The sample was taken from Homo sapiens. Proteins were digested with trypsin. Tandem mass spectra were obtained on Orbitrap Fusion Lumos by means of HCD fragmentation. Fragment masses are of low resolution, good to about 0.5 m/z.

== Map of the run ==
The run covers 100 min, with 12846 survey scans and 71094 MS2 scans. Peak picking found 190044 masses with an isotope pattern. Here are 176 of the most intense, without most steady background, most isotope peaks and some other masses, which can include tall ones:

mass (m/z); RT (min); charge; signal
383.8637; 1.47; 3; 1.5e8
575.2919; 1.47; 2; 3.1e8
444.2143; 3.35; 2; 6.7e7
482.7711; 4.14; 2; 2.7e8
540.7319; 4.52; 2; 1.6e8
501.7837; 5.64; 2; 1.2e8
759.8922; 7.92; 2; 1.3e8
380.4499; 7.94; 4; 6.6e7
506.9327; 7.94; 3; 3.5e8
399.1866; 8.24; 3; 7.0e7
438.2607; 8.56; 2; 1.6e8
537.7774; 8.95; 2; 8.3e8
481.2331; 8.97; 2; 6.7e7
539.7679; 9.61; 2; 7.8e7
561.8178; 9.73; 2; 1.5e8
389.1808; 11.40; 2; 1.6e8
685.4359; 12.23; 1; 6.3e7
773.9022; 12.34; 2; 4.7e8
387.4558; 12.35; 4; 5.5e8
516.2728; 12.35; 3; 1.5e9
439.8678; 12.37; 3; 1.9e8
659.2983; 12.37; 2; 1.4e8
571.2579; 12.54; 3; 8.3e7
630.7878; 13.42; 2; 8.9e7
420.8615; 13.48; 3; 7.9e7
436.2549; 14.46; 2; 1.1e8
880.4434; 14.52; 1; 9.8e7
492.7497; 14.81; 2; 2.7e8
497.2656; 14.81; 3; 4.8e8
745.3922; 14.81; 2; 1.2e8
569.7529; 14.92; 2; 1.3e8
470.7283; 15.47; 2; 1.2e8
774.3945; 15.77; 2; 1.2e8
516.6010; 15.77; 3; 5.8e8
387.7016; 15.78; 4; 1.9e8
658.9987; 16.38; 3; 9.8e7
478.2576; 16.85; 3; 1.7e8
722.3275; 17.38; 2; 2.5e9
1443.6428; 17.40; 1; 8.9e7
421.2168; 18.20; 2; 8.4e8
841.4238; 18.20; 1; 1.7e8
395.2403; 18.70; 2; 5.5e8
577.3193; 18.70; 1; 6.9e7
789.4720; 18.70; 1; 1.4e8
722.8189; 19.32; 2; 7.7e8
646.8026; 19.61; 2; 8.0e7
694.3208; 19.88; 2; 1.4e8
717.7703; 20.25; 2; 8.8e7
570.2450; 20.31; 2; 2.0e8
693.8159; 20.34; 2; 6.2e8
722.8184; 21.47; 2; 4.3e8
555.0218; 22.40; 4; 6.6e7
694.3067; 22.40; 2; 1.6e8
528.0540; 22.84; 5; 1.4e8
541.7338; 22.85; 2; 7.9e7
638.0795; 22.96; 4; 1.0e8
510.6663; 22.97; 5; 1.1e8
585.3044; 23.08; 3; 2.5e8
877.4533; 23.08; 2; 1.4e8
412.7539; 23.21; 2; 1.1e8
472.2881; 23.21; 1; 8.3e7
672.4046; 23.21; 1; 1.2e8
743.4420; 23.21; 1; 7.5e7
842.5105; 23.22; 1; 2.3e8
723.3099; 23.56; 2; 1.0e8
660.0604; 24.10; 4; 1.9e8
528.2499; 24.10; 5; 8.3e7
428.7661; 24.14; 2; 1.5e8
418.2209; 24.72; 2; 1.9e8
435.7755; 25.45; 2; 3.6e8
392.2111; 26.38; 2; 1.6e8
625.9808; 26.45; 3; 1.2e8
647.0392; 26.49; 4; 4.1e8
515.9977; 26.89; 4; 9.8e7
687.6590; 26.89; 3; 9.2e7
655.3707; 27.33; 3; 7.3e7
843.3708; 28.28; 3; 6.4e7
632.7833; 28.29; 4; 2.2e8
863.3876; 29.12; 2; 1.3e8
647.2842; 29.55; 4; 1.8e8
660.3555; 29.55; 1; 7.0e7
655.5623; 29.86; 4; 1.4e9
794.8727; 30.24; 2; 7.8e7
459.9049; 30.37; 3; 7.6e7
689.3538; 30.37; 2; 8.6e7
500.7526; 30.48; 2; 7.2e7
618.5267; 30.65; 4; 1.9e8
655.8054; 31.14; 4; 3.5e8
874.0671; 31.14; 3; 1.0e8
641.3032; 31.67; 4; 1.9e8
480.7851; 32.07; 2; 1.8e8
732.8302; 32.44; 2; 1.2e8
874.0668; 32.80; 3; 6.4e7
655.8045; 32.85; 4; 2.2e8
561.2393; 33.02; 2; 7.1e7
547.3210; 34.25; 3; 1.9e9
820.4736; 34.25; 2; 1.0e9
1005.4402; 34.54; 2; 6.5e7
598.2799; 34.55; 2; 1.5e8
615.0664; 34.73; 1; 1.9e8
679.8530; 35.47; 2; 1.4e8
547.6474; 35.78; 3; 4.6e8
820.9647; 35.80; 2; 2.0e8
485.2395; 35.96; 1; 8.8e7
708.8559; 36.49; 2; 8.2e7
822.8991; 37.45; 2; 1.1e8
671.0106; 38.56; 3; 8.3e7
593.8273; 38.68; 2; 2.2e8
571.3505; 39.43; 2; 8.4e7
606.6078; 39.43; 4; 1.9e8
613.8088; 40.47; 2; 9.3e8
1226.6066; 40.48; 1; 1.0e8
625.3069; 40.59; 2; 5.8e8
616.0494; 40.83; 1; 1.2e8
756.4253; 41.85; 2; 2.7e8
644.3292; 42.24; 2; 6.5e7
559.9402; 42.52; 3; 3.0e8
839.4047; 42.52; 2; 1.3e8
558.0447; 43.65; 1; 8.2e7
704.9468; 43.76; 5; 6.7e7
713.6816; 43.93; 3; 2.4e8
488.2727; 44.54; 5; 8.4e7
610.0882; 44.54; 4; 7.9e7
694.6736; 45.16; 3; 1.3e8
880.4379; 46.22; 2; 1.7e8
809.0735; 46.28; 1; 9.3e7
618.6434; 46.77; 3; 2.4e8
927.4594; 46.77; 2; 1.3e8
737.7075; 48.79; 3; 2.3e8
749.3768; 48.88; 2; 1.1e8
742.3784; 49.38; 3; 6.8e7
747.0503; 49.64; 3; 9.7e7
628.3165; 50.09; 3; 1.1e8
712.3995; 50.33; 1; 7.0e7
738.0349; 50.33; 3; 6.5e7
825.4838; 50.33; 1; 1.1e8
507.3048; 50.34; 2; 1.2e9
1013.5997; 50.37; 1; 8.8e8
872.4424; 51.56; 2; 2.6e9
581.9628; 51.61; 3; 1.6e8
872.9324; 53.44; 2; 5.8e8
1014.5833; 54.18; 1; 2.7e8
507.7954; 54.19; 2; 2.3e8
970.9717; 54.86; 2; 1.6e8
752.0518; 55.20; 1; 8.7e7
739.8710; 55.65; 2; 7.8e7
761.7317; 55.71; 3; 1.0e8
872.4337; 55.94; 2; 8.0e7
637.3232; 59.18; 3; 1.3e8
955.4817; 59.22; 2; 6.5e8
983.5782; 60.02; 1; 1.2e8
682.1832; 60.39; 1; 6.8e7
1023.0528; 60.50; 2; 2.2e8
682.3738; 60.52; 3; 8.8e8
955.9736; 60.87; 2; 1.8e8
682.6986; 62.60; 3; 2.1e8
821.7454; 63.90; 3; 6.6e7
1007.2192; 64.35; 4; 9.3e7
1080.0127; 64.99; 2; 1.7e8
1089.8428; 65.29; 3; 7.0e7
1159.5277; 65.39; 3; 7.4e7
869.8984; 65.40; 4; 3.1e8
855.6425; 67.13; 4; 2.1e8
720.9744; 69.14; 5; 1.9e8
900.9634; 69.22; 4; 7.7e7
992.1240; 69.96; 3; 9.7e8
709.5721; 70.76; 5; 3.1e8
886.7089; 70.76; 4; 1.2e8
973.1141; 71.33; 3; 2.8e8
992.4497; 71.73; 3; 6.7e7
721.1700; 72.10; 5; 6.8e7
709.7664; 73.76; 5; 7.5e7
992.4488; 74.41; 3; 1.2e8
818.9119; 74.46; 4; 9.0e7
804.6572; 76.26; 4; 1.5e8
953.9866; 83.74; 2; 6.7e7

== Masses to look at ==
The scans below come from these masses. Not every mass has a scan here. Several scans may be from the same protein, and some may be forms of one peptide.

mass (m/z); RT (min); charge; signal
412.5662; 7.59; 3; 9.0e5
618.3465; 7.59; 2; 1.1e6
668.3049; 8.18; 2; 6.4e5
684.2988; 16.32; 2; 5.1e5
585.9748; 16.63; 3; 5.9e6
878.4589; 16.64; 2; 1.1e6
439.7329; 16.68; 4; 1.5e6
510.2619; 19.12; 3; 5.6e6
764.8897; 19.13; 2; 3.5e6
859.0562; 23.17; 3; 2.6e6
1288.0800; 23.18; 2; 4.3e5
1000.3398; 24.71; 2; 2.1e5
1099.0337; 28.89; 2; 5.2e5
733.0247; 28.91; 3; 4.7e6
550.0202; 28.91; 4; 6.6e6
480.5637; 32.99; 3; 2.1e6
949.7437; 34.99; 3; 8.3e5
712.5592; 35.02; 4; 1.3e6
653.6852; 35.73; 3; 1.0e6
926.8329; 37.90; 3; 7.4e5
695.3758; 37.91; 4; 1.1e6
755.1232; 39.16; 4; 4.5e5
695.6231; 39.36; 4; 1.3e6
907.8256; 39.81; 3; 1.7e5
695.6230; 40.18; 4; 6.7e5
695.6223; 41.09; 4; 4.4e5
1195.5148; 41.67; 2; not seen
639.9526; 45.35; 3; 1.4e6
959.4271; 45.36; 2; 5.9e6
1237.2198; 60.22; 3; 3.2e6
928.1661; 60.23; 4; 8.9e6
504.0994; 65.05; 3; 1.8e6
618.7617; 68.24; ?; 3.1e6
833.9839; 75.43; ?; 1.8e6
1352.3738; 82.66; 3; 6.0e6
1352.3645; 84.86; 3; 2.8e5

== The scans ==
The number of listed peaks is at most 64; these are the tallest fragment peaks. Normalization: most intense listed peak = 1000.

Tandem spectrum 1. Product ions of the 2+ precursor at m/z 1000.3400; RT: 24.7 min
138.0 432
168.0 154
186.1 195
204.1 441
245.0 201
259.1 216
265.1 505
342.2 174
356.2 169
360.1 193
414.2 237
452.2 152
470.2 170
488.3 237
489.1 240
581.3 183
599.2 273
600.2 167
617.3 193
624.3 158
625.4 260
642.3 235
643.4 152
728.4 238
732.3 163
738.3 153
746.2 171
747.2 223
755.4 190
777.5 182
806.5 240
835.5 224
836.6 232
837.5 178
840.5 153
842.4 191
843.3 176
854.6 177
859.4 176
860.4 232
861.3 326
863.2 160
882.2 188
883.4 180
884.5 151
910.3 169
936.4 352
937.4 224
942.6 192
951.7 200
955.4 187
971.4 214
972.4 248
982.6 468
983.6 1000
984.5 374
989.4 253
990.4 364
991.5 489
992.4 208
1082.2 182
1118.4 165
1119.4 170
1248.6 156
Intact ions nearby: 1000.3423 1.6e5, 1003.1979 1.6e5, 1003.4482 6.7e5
Match: EAEGTEEGGEEEDDEEMD
Reliability: 90%
Could also be: none in contention
Source protein: Neurosecretory protein VGF (VGF, O15240)
Peaks accounted for:
y_2: 265.1
y_7: 882.2
b_5: 488.3
b_6: 617.3
b_7: 746.2
b_9: 860.4
b_10: 989.4
b_11: 1118.4
b_5-H2O: 470.2
b_6-H2O: 599.2
b_7-H2O: 728.4
b_9-H2O: 842.4
b_10-H2O: 971.4
precursor-H2O++: 991.5

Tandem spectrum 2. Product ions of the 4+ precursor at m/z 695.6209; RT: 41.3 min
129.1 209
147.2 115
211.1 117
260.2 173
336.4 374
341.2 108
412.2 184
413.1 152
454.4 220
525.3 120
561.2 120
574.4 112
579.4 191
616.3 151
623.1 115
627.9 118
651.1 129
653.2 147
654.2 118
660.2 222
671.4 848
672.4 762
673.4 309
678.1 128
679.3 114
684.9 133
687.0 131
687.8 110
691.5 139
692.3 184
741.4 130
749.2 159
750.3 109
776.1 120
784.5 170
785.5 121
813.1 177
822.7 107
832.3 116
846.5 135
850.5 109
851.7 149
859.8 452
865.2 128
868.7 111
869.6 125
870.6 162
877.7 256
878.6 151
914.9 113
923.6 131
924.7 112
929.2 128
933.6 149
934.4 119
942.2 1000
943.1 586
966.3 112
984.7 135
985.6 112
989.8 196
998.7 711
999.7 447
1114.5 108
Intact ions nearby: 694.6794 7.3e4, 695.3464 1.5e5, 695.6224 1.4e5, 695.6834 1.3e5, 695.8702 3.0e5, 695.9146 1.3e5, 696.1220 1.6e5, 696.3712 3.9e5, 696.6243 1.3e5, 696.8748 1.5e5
Match: ALRLPPTTTC[Carbamidomethyl]QQ[Deamidated]QKEELLPAQDIK
Reliability: 40%
Could also be: ALRLPPTTTC[Carbamidomethyl]Q[Deamidated]QQKEELLPAQDIK, probability 35%; ALRLPPTTTC[Carbamidomethyl]QQQ[Deamidated]KEELLPAQDIK, probability 10%
These differ only in where the modification sits.
Source protein: Complement factor B (CFB, P00751)
Fragments explained for the leading candidate:
y_1: 147.2
y_2: 260.2
y_5: 574.4
y_6: 671.4
y_6++: 336.4
y_7: 784.5
y_15++: 914.9
b_3: 341.2
b_4: 454.4
b_8: 850.5
b_12++: 684.9
b_13++: 749.2
b_14++: 813.1
b_15++: 877.7
b_16++: 942.2
b_17++: 998.7
y_1-H2O: 129.1
a_9: 923.6

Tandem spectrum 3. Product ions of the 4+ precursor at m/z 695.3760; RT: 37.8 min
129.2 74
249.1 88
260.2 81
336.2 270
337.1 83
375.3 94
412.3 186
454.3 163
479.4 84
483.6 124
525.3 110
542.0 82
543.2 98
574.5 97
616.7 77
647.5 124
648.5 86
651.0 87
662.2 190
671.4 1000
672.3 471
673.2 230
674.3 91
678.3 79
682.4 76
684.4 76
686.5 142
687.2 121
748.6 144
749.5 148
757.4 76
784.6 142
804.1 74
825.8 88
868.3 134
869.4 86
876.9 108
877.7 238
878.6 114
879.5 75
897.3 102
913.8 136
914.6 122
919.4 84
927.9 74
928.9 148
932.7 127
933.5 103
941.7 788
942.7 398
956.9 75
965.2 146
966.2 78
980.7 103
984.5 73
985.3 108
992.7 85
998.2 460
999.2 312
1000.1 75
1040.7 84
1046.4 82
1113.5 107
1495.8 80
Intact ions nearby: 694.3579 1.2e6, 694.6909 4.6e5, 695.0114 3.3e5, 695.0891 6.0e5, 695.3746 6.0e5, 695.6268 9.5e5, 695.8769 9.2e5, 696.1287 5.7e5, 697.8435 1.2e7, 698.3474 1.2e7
Match: ALRLPPTTTC[Carbamidomethyl]QQQKEELLPAQDIK
Reliability: 99%
Could also be: none in contention
Source protein: Complement factor B (CFB, P00751)
Peaks accounted for:
y_2: 260.2
y_3: 375.3
y_5: 574.5
y_6: 671.4
y_6++: 336.2
y_7: 784.6
y_16++: 965.2
b_4: 454.3
b_7: 749.5
b_12++: 684.4
b_13: 1495.8
b_13++: 748.6
b_15++: 876.9
b_16++: 941.7
b_17++: 998.2
y_1-H2O: 129.2
b_16-H2O++: 932.7
y_6 13C: 672.3

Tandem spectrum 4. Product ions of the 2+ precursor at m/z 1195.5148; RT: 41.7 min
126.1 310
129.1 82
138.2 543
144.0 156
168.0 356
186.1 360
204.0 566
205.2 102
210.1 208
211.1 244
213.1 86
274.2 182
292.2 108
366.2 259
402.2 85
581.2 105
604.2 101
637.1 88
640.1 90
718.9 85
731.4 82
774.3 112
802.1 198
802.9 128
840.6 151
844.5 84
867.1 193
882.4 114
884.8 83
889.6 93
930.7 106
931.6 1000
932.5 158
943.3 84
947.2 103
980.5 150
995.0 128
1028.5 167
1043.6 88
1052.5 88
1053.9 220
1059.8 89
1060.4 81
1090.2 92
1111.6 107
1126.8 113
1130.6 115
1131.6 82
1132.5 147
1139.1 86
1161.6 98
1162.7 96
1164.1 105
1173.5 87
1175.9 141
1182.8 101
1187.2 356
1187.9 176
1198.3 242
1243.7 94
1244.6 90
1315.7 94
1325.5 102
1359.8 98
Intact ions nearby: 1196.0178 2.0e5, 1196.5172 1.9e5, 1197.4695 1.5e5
Match: VGEEDEEAAEAEAEAEEAERAR
Reliability: 90%
Could also be: none in contention
Source protein: Neurosecretory protein VGF (VGF, O15240)
Peaks accounted for:
y_3: 402.2
y_6: 731.4
y_8: 931.6
y_9: 1060.4
y_15++: 802.1
b_11: 1130.6
a_2: 129.1
y_8 13C: 932.5

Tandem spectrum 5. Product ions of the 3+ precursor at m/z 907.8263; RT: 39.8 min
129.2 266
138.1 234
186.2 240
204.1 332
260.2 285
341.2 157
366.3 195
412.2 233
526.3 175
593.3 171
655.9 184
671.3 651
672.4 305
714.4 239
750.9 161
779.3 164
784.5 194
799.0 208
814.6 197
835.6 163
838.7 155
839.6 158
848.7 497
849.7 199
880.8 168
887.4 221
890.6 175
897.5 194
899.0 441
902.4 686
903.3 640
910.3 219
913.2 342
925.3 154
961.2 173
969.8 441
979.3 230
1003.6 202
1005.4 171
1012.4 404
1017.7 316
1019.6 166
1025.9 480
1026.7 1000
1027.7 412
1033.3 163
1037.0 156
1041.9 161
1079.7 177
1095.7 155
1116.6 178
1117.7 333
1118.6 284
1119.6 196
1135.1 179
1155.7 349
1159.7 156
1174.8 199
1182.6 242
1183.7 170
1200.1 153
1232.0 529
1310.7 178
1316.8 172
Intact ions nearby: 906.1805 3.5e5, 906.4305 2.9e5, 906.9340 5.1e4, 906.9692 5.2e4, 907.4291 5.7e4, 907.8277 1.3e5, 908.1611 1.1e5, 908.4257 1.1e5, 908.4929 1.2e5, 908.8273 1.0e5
Against scan 3, the neutral mass is about 57.02 Da lighter. The peaks in common include scan 3's y_2, y_6 and y_7. Shifted by that mass, divided by the ion's charge: scan 3's b_12++ to 655.9, b_15++ to 848.7, b_16++ to 913.2, b_17++ to 969.8.
Match: ALRLPPTTTCQQQKEELLPAQDIK
Reliability: 90%
Could also be: none in contention
Source protein: Complement factor B (CFB, P00751)
Peaks accounted for:
y_2: 260.2
y_6: 671.3
y_7: 784.5
y_8: 897.5
y_9: 1026.7
y_10: 1155.7
b_3: 341.2
b_11: 1182.6
b_12: 1310.7
b_12++: 655.9
b_15++: 848.7
b_16++: 913.2
b_17++: 969.8
b_18++: 1025.9
b_22++: 1232.0
y_1-H2O: 129.2
y_23-H2O++: 1316.8
b_15-H2O++: 839.6
y_6 13C: 672.4
y_9 13C: 1027.7
b_11 13C: 1183.7

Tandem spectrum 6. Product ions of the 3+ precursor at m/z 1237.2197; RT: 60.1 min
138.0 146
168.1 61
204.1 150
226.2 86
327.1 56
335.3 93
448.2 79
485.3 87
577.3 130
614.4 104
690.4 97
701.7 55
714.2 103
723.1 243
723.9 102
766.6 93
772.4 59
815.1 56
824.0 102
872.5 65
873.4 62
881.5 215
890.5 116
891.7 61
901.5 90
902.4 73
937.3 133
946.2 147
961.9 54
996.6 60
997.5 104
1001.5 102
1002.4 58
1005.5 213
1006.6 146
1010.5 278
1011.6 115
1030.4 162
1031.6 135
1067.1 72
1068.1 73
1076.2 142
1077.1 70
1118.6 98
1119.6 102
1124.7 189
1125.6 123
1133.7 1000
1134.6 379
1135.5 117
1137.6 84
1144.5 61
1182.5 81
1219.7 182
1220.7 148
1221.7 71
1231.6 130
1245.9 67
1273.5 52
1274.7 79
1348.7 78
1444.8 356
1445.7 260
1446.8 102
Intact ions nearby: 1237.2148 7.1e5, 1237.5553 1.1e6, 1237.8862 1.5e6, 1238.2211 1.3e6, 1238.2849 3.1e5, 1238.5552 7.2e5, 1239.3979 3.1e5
Match: RKEAEGTEEGGEEEDDEEMDPQTIDSLIELSTK
Reliability: 99%
Could also be: none in contention
Source protein: Neurosecretory protein VGF (VGF, O15240)
Peaks accounted for:
y_3: 335.3
y_3++: 168.1
y_4: 448.2
y_5: 577.3
y_6: 690.4
y_8: 890.5
y_9: 1005.5
y_10: 1118.6
y_11: 1219.7
y_13: 1444.8
y_13++: 723.1
b_4: 485.3
b_5: 614.4
b_7: 772.4
b_9: 1030.4
b_11: 1144.5
b_12: 1273.5
b_13++: 701.7
b_14++: 766.6
b_15++: 824.0
b_16++: 881.5
b_17++: 946.2
b_18++: 1010.5
b_19++: 1076.2
b_20++: 1133.7
b_22++: 1245.9
y_22-H2O++: 1274.7
b_19-H2O++: 1067.1
b_8 or y_16-H2O++: 901.5
precursor-H2O+++: 1231.6
y_8 13C: 891.7
y_9 13C: 1006.6
b_9 13C: 1031.6
y_11 13C: 1220.7
y_13 13C: 1445.7

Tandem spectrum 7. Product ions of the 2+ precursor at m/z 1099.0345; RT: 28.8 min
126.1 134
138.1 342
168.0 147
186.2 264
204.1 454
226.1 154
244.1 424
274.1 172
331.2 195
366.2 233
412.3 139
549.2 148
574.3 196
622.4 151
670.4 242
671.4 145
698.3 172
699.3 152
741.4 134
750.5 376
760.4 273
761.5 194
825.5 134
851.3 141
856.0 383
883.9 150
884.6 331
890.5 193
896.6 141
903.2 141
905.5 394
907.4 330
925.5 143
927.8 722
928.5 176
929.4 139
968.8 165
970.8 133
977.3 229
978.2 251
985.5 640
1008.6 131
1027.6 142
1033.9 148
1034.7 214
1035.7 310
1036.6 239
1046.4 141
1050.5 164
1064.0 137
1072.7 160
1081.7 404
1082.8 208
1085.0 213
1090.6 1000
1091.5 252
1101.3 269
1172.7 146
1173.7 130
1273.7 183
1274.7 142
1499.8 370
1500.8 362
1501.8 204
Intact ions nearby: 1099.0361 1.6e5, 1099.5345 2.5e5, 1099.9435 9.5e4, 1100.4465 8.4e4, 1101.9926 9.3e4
Match: MPDSGPLPETHKFGEGVSSPK
Reliability: 99%
Could also be: none in contention
Source protein: Neurosecretory protein VGF (VGF, O15240)
Peaks accounted for:
y_2: 244.1
y_3: 331.2
y_6: 574.3
y_8: 760.4
y_9: 907.4
y_10: 1035.7
y_11: 1172.7
y_12: 1273.7
y_14: 1499.8
y_14++: 750.5
y_17++: 883.9
y_18++: 927.8
y_20++: 1033.9
b_7: 698.3
y_2-H2O: 226.1
a_7: 670.4
y_9-NH3 or b_17++: 890.5
y_10 13C: 1036.6
y_11 13C: 1173.7
y_12 13C: 1274.7
y_14 13C: 1500.8

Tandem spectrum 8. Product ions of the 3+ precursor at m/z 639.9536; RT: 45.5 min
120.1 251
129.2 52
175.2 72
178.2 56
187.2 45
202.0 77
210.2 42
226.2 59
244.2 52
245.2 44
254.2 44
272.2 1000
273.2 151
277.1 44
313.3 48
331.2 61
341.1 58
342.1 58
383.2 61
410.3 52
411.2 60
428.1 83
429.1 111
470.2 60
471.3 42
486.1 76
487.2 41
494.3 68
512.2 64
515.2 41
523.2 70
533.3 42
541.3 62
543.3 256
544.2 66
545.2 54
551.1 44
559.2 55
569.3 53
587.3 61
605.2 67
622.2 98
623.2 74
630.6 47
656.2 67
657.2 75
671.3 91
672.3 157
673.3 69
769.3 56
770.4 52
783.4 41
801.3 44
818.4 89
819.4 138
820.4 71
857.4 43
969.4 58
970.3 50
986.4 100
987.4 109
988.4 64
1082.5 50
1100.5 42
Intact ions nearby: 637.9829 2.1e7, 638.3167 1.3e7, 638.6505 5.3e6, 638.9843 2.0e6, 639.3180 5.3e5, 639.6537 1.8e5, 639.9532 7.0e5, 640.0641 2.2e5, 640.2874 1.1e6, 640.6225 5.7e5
Match: NSEPQDEGELFQ[Deamidated]GVDPR
Reliability: 85%
Could also be: NSEPQ[Deamidated]DEGELFQGVDPR, probability 10%
These differ only in where the modification sits.
Source protein: Neurosecretory protein VGF (VGF, O15240)
Fragments explained for the leading candidate:
y_1: 175.2
y_2: 272.2
y_5: 543.3
y_6: 672.3
y_7: 819.4
b_2: 202.0
b_3: 331.2
b_4: 428.1
b_6: 671.3
b_8: 857.4
b_8++: 429.1
b_9: 986.4
imm. F: 120.1
y_5 13C: 544.2
y_6 13C: 673.3
y_7 13C: 820.4

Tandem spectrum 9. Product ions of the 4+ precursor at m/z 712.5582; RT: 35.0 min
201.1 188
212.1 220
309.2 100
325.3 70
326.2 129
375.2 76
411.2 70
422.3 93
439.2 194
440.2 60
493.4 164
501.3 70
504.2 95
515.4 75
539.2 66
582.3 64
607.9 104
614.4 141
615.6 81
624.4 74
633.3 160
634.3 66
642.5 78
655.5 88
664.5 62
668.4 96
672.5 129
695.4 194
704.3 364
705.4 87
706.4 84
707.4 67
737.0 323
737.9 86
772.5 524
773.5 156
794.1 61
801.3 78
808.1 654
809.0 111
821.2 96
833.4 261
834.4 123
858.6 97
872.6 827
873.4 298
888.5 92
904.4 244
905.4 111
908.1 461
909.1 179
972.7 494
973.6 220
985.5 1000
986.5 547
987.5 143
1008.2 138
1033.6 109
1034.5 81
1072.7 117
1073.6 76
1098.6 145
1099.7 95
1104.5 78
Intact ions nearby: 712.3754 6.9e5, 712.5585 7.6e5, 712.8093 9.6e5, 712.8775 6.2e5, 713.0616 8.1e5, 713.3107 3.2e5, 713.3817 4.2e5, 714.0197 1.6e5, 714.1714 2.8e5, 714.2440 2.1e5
Match: RGGEERVGEEDEEAAEAEAEAEEAER
Reliability: 99%
Could also be: none in contention
Source protein: Neurosecretory protein VGF (VGF, O15240)
Peaks accounted for:
y_3: 375.2
y_4: 504.2
y_5: 633.3
y_6: 704.3
y_7: 833.4
y_8: 904.4
y_9: 1033.6
y_10: 1104.5
b_11++: 607.9
b_13++: 737.0
b_14++: 772.5
b_14+++: 515.4
b_15++: 808.1
b_15+++: 539.2
b_16++: 872.6
b_17++: 908.1
b_18++: 972.7
b_19++: 1008.2
b_20++: 1072.7
b_6-NH3: 668.4
a_5: 501.3
b_12++ or b_19+++: 672.5
y_5 13C: 634.3
y_6 13C: 705.4
y_7 13C: 834.4
y_8 13C: 905.4
y_9 13C: 1034.5

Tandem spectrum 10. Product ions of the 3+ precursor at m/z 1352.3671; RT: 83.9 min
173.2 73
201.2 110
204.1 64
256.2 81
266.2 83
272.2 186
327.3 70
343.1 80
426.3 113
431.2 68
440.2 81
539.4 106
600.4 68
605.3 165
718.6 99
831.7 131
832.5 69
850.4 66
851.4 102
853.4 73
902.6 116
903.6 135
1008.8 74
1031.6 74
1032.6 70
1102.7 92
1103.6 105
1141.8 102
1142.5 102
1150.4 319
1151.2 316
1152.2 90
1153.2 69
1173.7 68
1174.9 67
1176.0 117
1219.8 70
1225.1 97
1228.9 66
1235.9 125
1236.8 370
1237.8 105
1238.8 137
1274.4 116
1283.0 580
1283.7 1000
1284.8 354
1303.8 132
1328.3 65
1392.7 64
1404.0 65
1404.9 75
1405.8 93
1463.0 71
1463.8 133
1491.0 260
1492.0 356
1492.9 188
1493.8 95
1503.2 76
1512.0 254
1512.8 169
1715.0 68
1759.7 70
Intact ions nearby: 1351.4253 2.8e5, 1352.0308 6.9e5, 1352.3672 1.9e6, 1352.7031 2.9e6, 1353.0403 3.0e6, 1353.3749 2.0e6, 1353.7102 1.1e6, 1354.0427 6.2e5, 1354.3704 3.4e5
Match: ALAAVLLQALDRPASPPAPSGSQQ[Deamidated]GPEEEAAEALLTETVR
Reliability: 35%
Could also be: ALAAVLLQALDRPASPPAPSGSQ[Deamidated]QGPEEEAAEALLTETVR, probability 30%; ALAAVLLQ[Deamidated]ALDRPASPPAPSGSQQGPEEEAAEALLTETVR, probability 5%
These differ only in where the modification sits.
Source protein: Neurosecretory protein VGF (VGF, O15240), if the peptide is right
Fragments explained for the leading candidate:
y_5: 605.3
y_6: 718.6
y_7: 831.7
y_8: 902.6
y_9: 1031.6
y_10: 1102.7
y_11: 1173.7
y_16: 1715.0
y_22++: 1150.4
y_25++: 1283.0
b_3: 256.2
b_4: 327.3
b_5: 426.3
b_6: 539.4
b_9: 851.4
b_12: 1235.9
b_14: 1404.0
b_15: 1491.0
y_22-H2O++: 1141.8
y_25-H2O++: 1274.4
b_27-H2O++: 1303.8
a_15: 1463.0
y_7 13C: 832.5

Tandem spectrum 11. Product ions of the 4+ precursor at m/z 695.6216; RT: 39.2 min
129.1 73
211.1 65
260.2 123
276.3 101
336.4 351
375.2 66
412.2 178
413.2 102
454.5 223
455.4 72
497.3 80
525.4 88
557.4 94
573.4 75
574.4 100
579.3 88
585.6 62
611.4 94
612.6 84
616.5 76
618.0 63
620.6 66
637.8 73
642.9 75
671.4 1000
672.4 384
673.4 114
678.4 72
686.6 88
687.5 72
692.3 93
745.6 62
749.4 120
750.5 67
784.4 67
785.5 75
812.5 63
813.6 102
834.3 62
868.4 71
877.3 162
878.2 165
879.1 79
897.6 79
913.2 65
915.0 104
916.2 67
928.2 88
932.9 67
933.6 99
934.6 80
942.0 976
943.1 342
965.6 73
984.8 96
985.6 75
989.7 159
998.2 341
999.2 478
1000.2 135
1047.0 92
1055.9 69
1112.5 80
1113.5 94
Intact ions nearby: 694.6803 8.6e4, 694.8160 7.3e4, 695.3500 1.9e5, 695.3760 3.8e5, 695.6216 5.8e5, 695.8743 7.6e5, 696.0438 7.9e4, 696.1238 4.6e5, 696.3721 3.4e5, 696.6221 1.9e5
Match: ALRLPPTTTC[Carbamidomethyl]Q[Deamidated]QQKEELLPAQDIK
Reliability: 30%
Could also be: ALRLPPTTTC[Carbamidomethyl]QQQ[Deamidated]KEELLPAQDIK, probability 30%; ALRLPPTTTC[Carbamidomethyl]QQ[Deamidated]QKEELLPAQDIK, probability 30%
These differ only in where the modification sits.
Source protein: Complement factor B (CFB, P00751)
Fragments explained for the leading candidate:
y_2: 260.2
y_3: 375.2
y_5: 574.4
y_6: 671.4
y_6++: 336.4
y_7: 784.4
y_15++: 915.0
y_16++: 965.6
b_5++: 276.3
b_7: 749.4
b_15++: 877.3
b_16++: 942.0
b_17++: 998.2
y_1-H2O: 129.1
b_16-H2O++: 932.9
b_17-H2O++: 989.7
y_6 13C: 672.4
b_7 13C: 750.5

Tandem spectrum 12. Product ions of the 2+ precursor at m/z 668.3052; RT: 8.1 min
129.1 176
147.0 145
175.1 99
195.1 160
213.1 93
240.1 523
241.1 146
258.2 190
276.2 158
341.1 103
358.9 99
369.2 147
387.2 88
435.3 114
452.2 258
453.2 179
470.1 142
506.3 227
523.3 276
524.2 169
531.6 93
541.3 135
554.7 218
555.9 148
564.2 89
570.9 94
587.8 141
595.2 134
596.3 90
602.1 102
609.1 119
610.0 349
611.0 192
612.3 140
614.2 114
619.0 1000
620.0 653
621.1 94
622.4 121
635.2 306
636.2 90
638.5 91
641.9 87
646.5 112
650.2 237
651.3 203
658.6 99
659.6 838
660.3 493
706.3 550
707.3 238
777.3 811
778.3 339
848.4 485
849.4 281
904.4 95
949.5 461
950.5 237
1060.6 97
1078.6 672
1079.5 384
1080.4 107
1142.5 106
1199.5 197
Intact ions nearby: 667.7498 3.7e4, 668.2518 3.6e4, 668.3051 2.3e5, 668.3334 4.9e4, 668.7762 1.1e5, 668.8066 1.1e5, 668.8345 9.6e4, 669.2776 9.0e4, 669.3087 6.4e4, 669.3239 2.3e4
Match: Q[Deamidated]QETAAAETETR
Reliability: 80%
Could also be: QQ[Deamidated]ETAAAETETR, probability 15%
These differ only in where the modification sits.
Source protein: Neurosecretory protein VGF (VGF, O15240)
Fragments explained for the leading candidate:
y_1: 175.1
y_2: 276.2
y_4: 506.3
y_5: 635.2
y_6: 706.3
y_7: 777.3
y_8: 848.4
y_9: 949.5
y_10: 1078.6
b_3: 387.2
b_2-H2O: 240.1
b_3-H2O: 369.2
b_4-H2O: 470.1
b_5-H2O: 541.3
b_6-H2O: 612.3
b_2 or y_2-H2O: 258.2
b_10 or y_10-H2O: 1060.6
precursor-H2O++: 659.6
y_5 13C: 636.2
y_6 13C: 707.3
y_7 13C: 778.3
y_8 13C: 849.4
y_9 13C: 950.5
y_10 13C: 1079.5

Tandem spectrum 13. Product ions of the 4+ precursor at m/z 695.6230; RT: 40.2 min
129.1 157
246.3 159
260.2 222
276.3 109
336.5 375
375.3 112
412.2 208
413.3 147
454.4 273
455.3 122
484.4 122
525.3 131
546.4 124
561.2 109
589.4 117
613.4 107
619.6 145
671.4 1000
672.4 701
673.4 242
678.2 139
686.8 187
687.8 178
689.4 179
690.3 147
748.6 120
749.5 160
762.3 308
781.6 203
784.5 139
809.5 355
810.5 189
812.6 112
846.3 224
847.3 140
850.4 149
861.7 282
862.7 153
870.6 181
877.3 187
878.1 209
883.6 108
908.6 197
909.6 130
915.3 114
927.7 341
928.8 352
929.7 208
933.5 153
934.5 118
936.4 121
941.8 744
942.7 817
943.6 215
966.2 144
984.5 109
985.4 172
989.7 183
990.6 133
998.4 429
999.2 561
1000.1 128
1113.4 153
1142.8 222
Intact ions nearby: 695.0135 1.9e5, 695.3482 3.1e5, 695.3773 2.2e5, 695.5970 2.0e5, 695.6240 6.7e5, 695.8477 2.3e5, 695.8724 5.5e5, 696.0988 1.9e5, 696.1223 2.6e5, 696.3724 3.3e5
Match: ALRLPPTTTC[Carbamidomethyl]QQQ[Deamidated]KEELLPAQDIK
Reliability: 30%
Could also be: ALRLPPTTTC[Carbamidomethyl]Q[Deamidated]QQKEELLPAQDIK, probability 30%; ALRLPPTTTC[Carbamidomethyl]QQ[Deamidated]QKEELLPAQDIK, probability 30%
These differ only in where the modification sits.
Source protein: Complement factor B (CFB, P00751)
Fragments explained for the leading candidate:
y_2: 260.2
y_3: 375.3
y_6: 671.4
y_6++: 336.5
y_7: 784.5
y_15++: 915.3
b_4: 454.4
b_5++: 276.3
b_7: 749.5
b_8: 850.4
b_16++: 941.8
b_17++: 998.4
y_1-H2O: 129.1
b_17-H2O++: 989.7

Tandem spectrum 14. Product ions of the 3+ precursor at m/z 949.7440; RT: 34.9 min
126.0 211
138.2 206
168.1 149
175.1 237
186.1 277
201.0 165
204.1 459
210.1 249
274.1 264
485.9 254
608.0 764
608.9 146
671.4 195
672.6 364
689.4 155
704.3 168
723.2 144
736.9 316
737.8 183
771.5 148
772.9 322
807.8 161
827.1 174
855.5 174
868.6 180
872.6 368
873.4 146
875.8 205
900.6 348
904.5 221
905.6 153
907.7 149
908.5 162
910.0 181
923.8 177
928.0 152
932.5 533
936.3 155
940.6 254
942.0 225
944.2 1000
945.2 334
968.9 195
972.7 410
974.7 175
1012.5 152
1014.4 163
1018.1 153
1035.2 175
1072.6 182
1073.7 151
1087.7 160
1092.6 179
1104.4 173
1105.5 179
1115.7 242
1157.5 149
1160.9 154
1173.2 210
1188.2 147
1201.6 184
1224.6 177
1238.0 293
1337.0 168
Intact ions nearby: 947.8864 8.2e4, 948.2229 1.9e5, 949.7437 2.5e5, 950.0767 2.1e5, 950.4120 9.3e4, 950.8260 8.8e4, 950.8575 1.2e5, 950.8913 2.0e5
The same neutral mass as scan 9, at another charge and at about the same time. The peaks in common include scan 9's b_13++, b_15++, b_16++, b_18++, b_20++, y_6, y_8 and y_10.
Match: RGGEERVGEEDEEAAEAEAEAEEAER
Reliability: 90%
Could also be: none in contention
Source protein: Neurosecretory protein VGF (VGF, O15240)
Peaks accounted for:
y_1: 175.1
y_6: 704.3
y_8: 904.5
y_10: 1104.4
y_22++: 1224.6
b_11++: 608.0
b_13++: 736.9
b_15++: 807.8
b_16++: 872.6
b_18++: 972.7
b_20++: 1072.6
a_2: 186.1
b_19+++ or b_12++: 672.6
b_25++ or y_25-H2O++: 1337.0
y_8 13C: 905.6

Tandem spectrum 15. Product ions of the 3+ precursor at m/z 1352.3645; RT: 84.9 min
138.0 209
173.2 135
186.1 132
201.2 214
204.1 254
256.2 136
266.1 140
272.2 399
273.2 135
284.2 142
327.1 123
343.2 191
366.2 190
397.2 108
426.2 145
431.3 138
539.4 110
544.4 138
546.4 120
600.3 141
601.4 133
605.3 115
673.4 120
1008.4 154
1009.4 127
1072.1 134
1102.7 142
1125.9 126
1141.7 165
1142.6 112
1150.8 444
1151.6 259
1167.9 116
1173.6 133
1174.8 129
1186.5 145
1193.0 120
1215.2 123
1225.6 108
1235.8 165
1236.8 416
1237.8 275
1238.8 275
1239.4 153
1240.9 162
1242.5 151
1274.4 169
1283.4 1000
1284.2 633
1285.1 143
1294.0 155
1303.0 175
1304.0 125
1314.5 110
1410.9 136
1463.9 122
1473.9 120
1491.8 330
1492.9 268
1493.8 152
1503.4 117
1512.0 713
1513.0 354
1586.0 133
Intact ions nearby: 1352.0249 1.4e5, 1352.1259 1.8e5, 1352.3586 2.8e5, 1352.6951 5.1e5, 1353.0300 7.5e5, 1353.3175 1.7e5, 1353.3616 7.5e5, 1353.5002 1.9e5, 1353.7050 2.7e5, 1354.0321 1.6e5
Match: ALAAVLLQ[Deamidated]ALDRPASPPAPSGSQQGPEEEAAEALLTETVR
Reliability: 35%
Could also be: ALAAVLLQALDRPASPPAPSGSQQ[Deamidated]GPEEEAAEALLTETVR, probability 25%; ALAAVLLQALDRPASPPAPSGSQ[Deamidated]QGPEEEAAEALLTETVR, probability 20%
These differ only in where the modification sits.
Source protein: Neurosecretory protein VGF (VGF, O15240), if the peptide is right
Fragments explained for the leading candidate:
y_5: 605.3
y_10: 1102.7
y_11: 1173.6
b_3: 256.2
b_4: 327.1
b_5: 426.2
b_6: 539.4
b_12: 1236.8
b_15: 1491.8
b_15-H2O: 1473.9
b_26-H2O++: 1239.4
a_15: 1463.9
b_12 13C: 1237.8
b_15 13C: 1492.9

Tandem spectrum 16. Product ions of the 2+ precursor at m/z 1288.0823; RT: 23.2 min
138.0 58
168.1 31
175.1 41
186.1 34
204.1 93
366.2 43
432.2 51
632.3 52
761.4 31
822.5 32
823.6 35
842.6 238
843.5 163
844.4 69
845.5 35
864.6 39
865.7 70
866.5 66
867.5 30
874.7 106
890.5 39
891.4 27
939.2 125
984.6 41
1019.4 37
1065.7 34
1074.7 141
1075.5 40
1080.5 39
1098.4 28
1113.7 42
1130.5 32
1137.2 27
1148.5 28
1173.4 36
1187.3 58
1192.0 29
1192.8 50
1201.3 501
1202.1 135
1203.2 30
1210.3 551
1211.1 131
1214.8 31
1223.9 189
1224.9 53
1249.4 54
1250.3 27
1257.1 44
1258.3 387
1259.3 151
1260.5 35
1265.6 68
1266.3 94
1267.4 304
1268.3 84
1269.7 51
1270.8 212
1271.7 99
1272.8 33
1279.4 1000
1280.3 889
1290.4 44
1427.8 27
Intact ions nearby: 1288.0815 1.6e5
Match: GLQEAAEERESAREEEEAEQER
Reliability: 99%
Could also be: none in contention
Source protein: Neurosecretory protein VGF (VGF, O15240)
Peaks accounted for:
y_1: 175.1
y_3: 432.2
y_5: 632.3
y_6: 761.4
y_7: 890.5
y_8: 1019.4
y_9: 1148.5
y_14++: 874.7
y_15++: 939.2
y_18++: 1074.7
b_9: 984.6
b_10: 1113.7
b_13: 1427.8
b_21++: 1201.3
precursor-H2O++: 1279.4
y_7 13C: 891.4

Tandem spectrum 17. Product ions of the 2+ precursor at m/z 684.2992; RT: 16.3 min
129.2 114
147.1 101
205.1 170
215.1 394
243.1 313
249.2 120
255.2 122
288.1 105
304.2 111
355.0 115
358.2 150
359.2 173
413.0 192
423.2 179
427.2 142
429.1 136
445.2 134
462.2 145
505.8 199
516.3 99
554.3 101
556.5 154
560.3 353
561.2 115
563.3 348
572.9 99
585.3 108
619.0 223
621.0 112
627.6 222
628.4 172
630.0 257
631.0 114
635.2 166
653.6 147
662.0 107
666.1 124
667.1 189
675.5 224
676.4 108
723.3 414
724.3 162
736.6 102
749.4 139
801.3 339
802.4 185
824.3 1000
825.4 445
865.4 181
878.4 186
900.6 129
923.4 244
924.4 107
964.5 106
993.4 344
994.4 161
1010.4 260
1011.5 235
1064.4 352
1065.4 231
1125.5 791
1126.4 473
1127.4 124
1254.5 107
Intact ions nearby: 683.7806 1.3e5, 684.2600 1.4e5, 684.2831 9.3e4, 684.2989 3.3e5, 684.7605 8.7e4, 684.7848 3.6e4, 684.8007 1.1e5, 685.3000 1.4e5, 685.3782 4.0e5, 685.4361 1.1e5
Match: unknown

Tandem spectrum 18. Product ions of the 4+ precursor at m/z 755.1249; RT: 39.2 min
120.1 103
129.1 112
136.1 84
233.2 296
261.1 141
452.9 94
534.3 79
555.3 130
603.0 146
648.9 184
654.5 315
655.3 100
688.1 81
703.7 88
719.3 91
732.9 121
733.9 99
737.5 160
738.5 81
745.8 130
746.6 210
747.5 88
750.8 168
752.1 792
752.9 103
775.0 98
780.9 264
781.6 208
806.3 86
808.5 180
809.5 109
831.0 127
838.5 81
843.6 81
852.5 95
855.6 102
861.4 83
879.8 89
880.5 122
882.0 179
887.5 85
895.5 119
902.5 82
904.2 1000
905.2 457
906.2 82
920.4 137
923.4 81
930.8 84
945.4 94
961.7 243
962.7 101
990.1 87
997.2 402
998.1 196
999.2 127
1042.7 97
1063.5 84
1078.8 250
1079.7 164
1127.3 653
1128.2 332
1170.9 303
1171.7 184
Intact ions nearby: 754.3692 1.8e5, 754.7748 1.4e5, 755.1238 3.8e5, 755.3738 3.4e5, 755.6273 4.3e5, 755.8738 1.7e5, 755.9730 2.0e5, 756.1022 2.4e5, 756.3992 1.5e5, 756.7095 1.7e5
Match: FLCTGGVSPYADPNTCRGDSGGPLIVHKR
Reliability: 99%
Could also be: none in contention
Source protein: Complement factor B (CFB, P00751)
Peaks accounted for:
y_10: 1063.5
y_16++: 855.6
y_17++: 904.2
y_18++: 961.7
y_19++: 997.2
y_21+++: 752.1
y_22++: 1170.9
b_2: 261.1
b_18++: 920.4
y_8-NH3: 902.5
a_2 or b_4++: 233.2
y_20++ or b_22++: 1078.8
y_21++ or b_23++: 1127.3
precursor-H2O++++: 750.8
imm. F: 120.1
imm. Y: 136.1

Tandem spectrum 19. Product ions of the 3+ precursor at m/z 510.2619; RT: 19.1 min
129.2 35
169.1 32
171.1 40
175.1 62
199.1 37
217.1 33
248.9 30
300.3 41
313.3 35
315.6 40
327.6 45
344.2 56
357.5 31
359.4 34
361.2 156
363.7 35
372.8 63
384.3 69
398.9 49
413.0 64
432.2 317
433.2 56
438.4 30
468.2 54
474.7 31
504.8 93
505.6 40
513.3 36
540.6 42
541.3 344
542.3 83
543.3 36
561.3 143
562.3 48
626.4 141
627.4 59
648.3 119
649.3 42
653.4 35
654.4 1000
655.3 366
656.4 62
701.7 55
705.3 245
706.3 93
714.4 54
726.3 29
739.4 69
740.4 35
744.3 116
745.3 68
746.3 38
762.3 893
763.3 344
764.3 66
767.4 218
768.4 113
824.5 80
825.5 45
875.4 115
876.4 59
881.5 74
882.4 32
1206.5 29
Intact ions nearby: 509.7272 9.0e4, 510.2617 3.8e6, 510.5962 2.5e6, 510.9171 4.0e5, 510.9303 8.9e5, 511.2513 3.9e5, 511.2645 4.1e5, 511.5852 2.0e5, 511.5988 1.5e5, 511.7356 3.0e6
Match: RPESALLGGSEAGER
Reliability: 99%
Could also be: none in contention
Source protein: Neurosecretory protein VGF (VGF, O15240)
Peaks accounted for:
y_1: 175.1
y_3: 361.2
y_4: 432.2
y_5: 561.3
y_6: 648.3
y_7: 705.3
y_8: 762.3
y_9: 875.4
y_9++: 438.4
b_5: 541.3
b_6: 654.4
b_7: 767.4
b_7++: 384.3
b_8: 824.5
b_8++: 413.0
b_9: 881.5
y_8-H2O: 744.3
a_5: 513.3
a_6: 626.4
y_4 13C: 433.2
b_5 13C: 542.3
y_5 13C: 562.3
y_6 13C: 649.3
b_6 13C: 655.3
y_7 13C: 706.3
y_8 13C: 763.3
b_7 13C: 768.4
b_8 13C: 825.5
y_9 13C: 876.4
b_9 13C: 882.4

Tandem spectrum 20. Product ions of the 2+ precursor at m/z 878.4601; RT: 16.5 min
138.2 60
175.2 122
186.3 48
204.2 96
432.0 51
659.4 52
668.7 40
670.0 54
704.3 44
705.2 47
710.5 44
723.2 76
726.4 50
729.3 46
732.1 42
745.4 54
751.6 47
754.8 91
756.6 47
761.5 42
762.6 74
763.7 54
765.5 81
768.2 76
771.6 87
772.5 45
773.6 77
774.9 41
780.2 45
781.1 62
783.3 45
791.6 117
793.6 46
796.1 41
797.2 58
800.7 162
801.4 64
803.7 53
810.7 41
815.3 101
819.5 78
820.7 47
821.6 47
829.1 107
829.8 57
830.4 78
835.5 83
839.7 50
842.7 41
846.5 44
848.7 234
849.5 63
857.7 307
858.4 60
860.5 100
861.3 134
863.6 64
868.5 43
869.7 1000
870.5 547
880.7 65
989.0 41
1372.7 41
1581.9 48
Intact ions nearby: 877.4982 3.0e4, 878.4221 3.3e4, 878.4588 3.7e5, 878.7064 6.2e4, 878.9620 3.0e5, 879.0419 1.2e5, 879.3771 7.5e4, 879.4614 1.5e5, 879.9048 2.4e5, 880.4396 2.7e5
Match: ARRPESALLGGSEAGER
Reliability: 90%
Could also be: none in contention
Source protein: Neurosecretory protein VGF (VGF, O15240)
Peaks accounted for:
y_1: 175.2
y_7: 705.2
y_14: 1372.7
b_16: 1581.9
b_16++: 791.6
y_8-NH3: 745.4
y_9-NH3: 858.4
b_8-H2O: 863.6
precursor-H2O++: 869.7

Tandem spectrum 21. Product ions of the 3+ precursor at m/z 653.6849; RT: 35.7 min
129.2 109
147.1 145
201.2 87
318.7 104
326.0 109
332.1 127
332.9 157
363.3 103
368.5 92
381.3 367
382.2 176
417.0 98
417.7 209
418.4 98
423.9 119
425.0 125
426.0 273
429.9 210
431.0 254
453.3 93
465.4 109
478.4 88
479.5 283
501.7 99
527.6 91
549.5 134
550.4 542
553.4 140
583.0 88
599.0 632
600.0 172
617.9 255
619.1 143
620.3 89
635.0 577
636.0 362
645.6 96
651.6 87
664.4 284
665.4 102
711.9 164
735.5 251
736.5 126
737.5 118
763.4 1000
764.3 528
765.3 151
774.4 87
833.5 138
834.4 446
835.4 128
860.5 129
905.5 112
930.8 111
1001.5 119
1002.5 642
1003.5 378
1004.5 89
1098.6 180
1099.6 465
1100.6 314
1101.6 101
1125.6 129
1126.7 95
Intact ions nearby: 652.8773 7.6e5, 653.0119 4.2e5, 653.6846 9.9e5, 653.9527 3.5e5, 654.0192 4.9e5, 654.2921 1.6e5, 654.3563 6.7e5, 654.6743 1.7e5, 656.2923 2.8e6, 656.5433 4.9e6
Match: VPERAPLPPPAPSQ[Deamidated]FQAR
Reliability: 50%
Could also be: VPERAPLPPPAPSQFQ[Deamidated]AR, probability 45%
These differ only in where the modification sits.
Source protein: Neurosecretory protein VGF (VGF, O15240)
Fragments explained for the leading candidate:
y_7: 834.4
y_8: 905.5
y_8++: 453.3
y_9: 1002.5
y_9++: 501.7
y_10: 1099.6
y_10++: 550.4
y_11++: 599.0
y_17++: 930.8
b_5: 553.4
b_7: 763.4
b_8: 860.5
b_8++: 431.0
b_9++: 479.5
b_11: 1125.6
b_7 13C: 764.3
y_7 13C: 835.4
y_9 13C: 1003.5
y_10 13C: 1100.6
b_11 13C: 1126.7

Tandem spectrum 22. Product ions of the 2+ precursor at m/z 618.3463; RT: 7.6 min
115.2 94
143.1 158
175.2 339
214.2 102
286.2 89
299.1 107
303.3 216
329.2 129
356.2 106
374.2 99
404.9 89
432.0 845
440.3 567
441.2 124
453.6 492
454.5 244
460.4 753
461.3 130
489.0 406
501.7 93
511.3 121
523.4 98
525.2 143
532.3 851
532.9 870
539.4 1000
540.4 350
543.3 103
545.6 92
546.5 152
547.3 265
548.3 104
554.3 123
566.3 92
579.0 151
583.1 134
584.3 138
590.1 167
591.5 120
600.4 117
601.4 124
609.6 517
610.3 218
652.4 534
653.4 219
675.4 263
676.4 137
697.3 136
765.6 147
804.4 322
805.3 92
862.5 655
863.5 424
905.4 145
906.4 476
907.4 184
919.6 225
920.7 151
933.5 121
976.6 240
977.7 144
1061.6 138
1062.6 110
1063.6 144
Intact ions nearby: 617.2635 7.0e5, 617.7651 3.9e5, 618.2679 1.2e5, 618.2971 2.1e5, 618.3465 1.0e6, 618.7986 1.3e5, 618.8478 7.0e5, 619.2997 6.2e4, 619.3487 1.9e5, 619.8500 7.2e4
Match: GDSGGPLIVHKR
Reliability: 99%
Could also be: none in contention
Source protein: Complement factor B (CFB, P00751)
Peaks accounted for:
y_1: 175.2
y_2: 303.3
y_3: 440.3
y_4: 539.4
y_5: 652.4
y_6: 765.6
y_7: 862.5
y_7++: 432.0
y_8: 919.6
y_8++: 460.4
y_9: 976.6
y_9++: 489.0
y_10: 1063.6
y_10++: 532.3
y_11++: 590.1
b_5: 374.2
b_7: 584.3
b_8: 697.3
b_10: 933.5
b_11: 1061.6
y_2-NH3: 286.2
b_4-H2O: 299.1
b_5-H2O: 356.2
b_7-H2O: 566.3
precursor-H2O++: 609.6
y_3 13C: 441.2
y_4 13C: 540.4
y_5 13C: 653.4
y_7 13C: 863.5
y_8 13C: 920.7
y_9 13C: 977.7
b_11 13C: 1062.6

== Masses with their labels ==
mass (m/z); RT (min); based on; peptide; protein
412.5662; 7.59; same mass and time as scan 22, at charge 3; GDSGGPLIVHKR; CFB
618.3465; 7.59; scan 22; GDSGGPLIVHKR; CFB
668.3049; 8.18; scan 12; Q[Deamidated]QETAAAETETR (site uncertain); VGF
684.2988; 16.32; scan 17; unknown; -
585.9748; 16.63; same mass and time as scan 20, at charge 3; ARRPESALLGGSEAGER; VGF
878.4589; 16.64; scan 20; ARRPESALLGGSEAGER; VGF
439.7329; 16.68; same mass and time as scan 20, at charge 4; ARRPESALLGGSEAGER; VGF
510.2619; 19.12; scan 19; RPESALLGGSEAGER; VGF
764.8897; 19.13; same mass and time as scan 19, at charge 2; RPESALLGGSEAGER; VGF
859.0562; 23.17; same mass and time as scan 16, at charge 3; GLQEAAEERESAREEEEAEQER; VGF
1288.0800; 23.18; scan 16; GLQEAAEERESAREEEEAEQER; VGF
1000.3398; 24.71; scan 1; EAEGTEEGGEEEDDEEMD; VGF
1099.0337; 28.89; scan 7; MPDSGPLPETHKFGEGVSSPK; VGF
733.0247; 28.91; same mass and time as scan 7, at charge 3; MPDSGPLPETHKFGEGVSSPK; VGF
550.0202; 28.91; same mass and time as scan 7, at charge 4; MPDSGPLPETHKFGEGVSSPK; VGF
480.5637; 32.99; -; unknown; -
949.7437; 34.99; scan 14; RGGEERVGEEDEEAAEAEAEAEEAER; VGF
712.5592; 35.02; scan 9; RGGEERVGEEDEEAAEAEAEAEEAER; VGF
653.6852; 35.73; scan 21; VPERAPLPPPAPSQ[Deamidated]FQAR (site uncertain); VGF
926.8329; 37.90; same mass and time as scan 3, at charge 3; ALRLPPTTTC[Carbamidomethyl]QQQKEELLPAQDIK; CFB
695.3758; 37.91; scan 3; ALRLPPTTTC[Carbamidomethyl]QQQKEELLPAQDIK; CFB
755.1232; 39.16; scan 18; FLCTGGVSPYADPNTCRGDSGGPLIVHKR; CFB
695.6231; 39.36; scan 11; ALRLPPTTTC[Carbamidomethyl]Q[Deamidated]QQKEELLPAQDIK (site uncertain); CFB
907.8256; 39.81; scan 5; ALRLPPTTTCQQQKEELLPAQDIK; CFB
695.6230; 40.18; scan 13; ALRLPPTTTC[Carbamidomethyl]QQQ[Deamidated]KEELLPAQDIK (site uncertain); CFB
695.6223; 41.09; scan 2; ALRLPPTTTC[Carbamidomethyl]QQ[Deamidated]QKEELLPAQDIK (site uncertain); CFB
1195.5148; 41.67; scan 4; VGEEDEEAAEAEAEAEEAERAR; VGF
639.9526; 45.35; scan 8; NSEPQDEGELFQ[Deamidated]GVDPR (site uncertain); VGF
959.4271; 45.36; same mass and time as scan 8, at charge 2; NSEPQDEGELFQ[Deamidated]GVDPR (site uncertain); VGF
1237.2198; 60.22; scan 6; RKEAEGTEEGGEEEDDEEMDPQTIDSLIELSTK; VGF
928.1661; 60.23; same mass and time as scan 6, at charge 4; RKEAEGTEEGGEEEDDEEMDPQTIDSLIELSTK; VGF
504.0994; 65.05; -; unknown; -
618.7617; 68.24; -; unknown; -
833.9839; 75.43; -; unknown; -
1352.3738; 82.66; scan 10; ALAAVLLQALDRPASPPAPSGSQQ[Deamidated]GPEEEAAEALLTETVR (only a guess); VGF, if the peptide is right
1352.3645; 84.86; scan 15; ALAAVLLQ[Deamidated]ALDRPASPPAPSGSQQGPEEEAAEALLTETVR (only a guess); VGF, if the peptide is right

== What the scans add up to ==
- Scans 1, 4, 6, 7, 8, 9, 12, 14, 16, 19, 20 and 21: 11 peptides of Neurosecretory protein VGF (VGF, O15240). These scans cover residues 64-80, 177-188, 217-255, 279-295, 350-399 and 429-461 of its 615 residues. Scans 10 and 15 may belong here too.
- Scans 2, 3, 5, 11, 13, 18 and 22: 3 peptides of Complement factor B (CFB, P00751). These scans cover residues 606-629 and 680-708 of its 764 residues.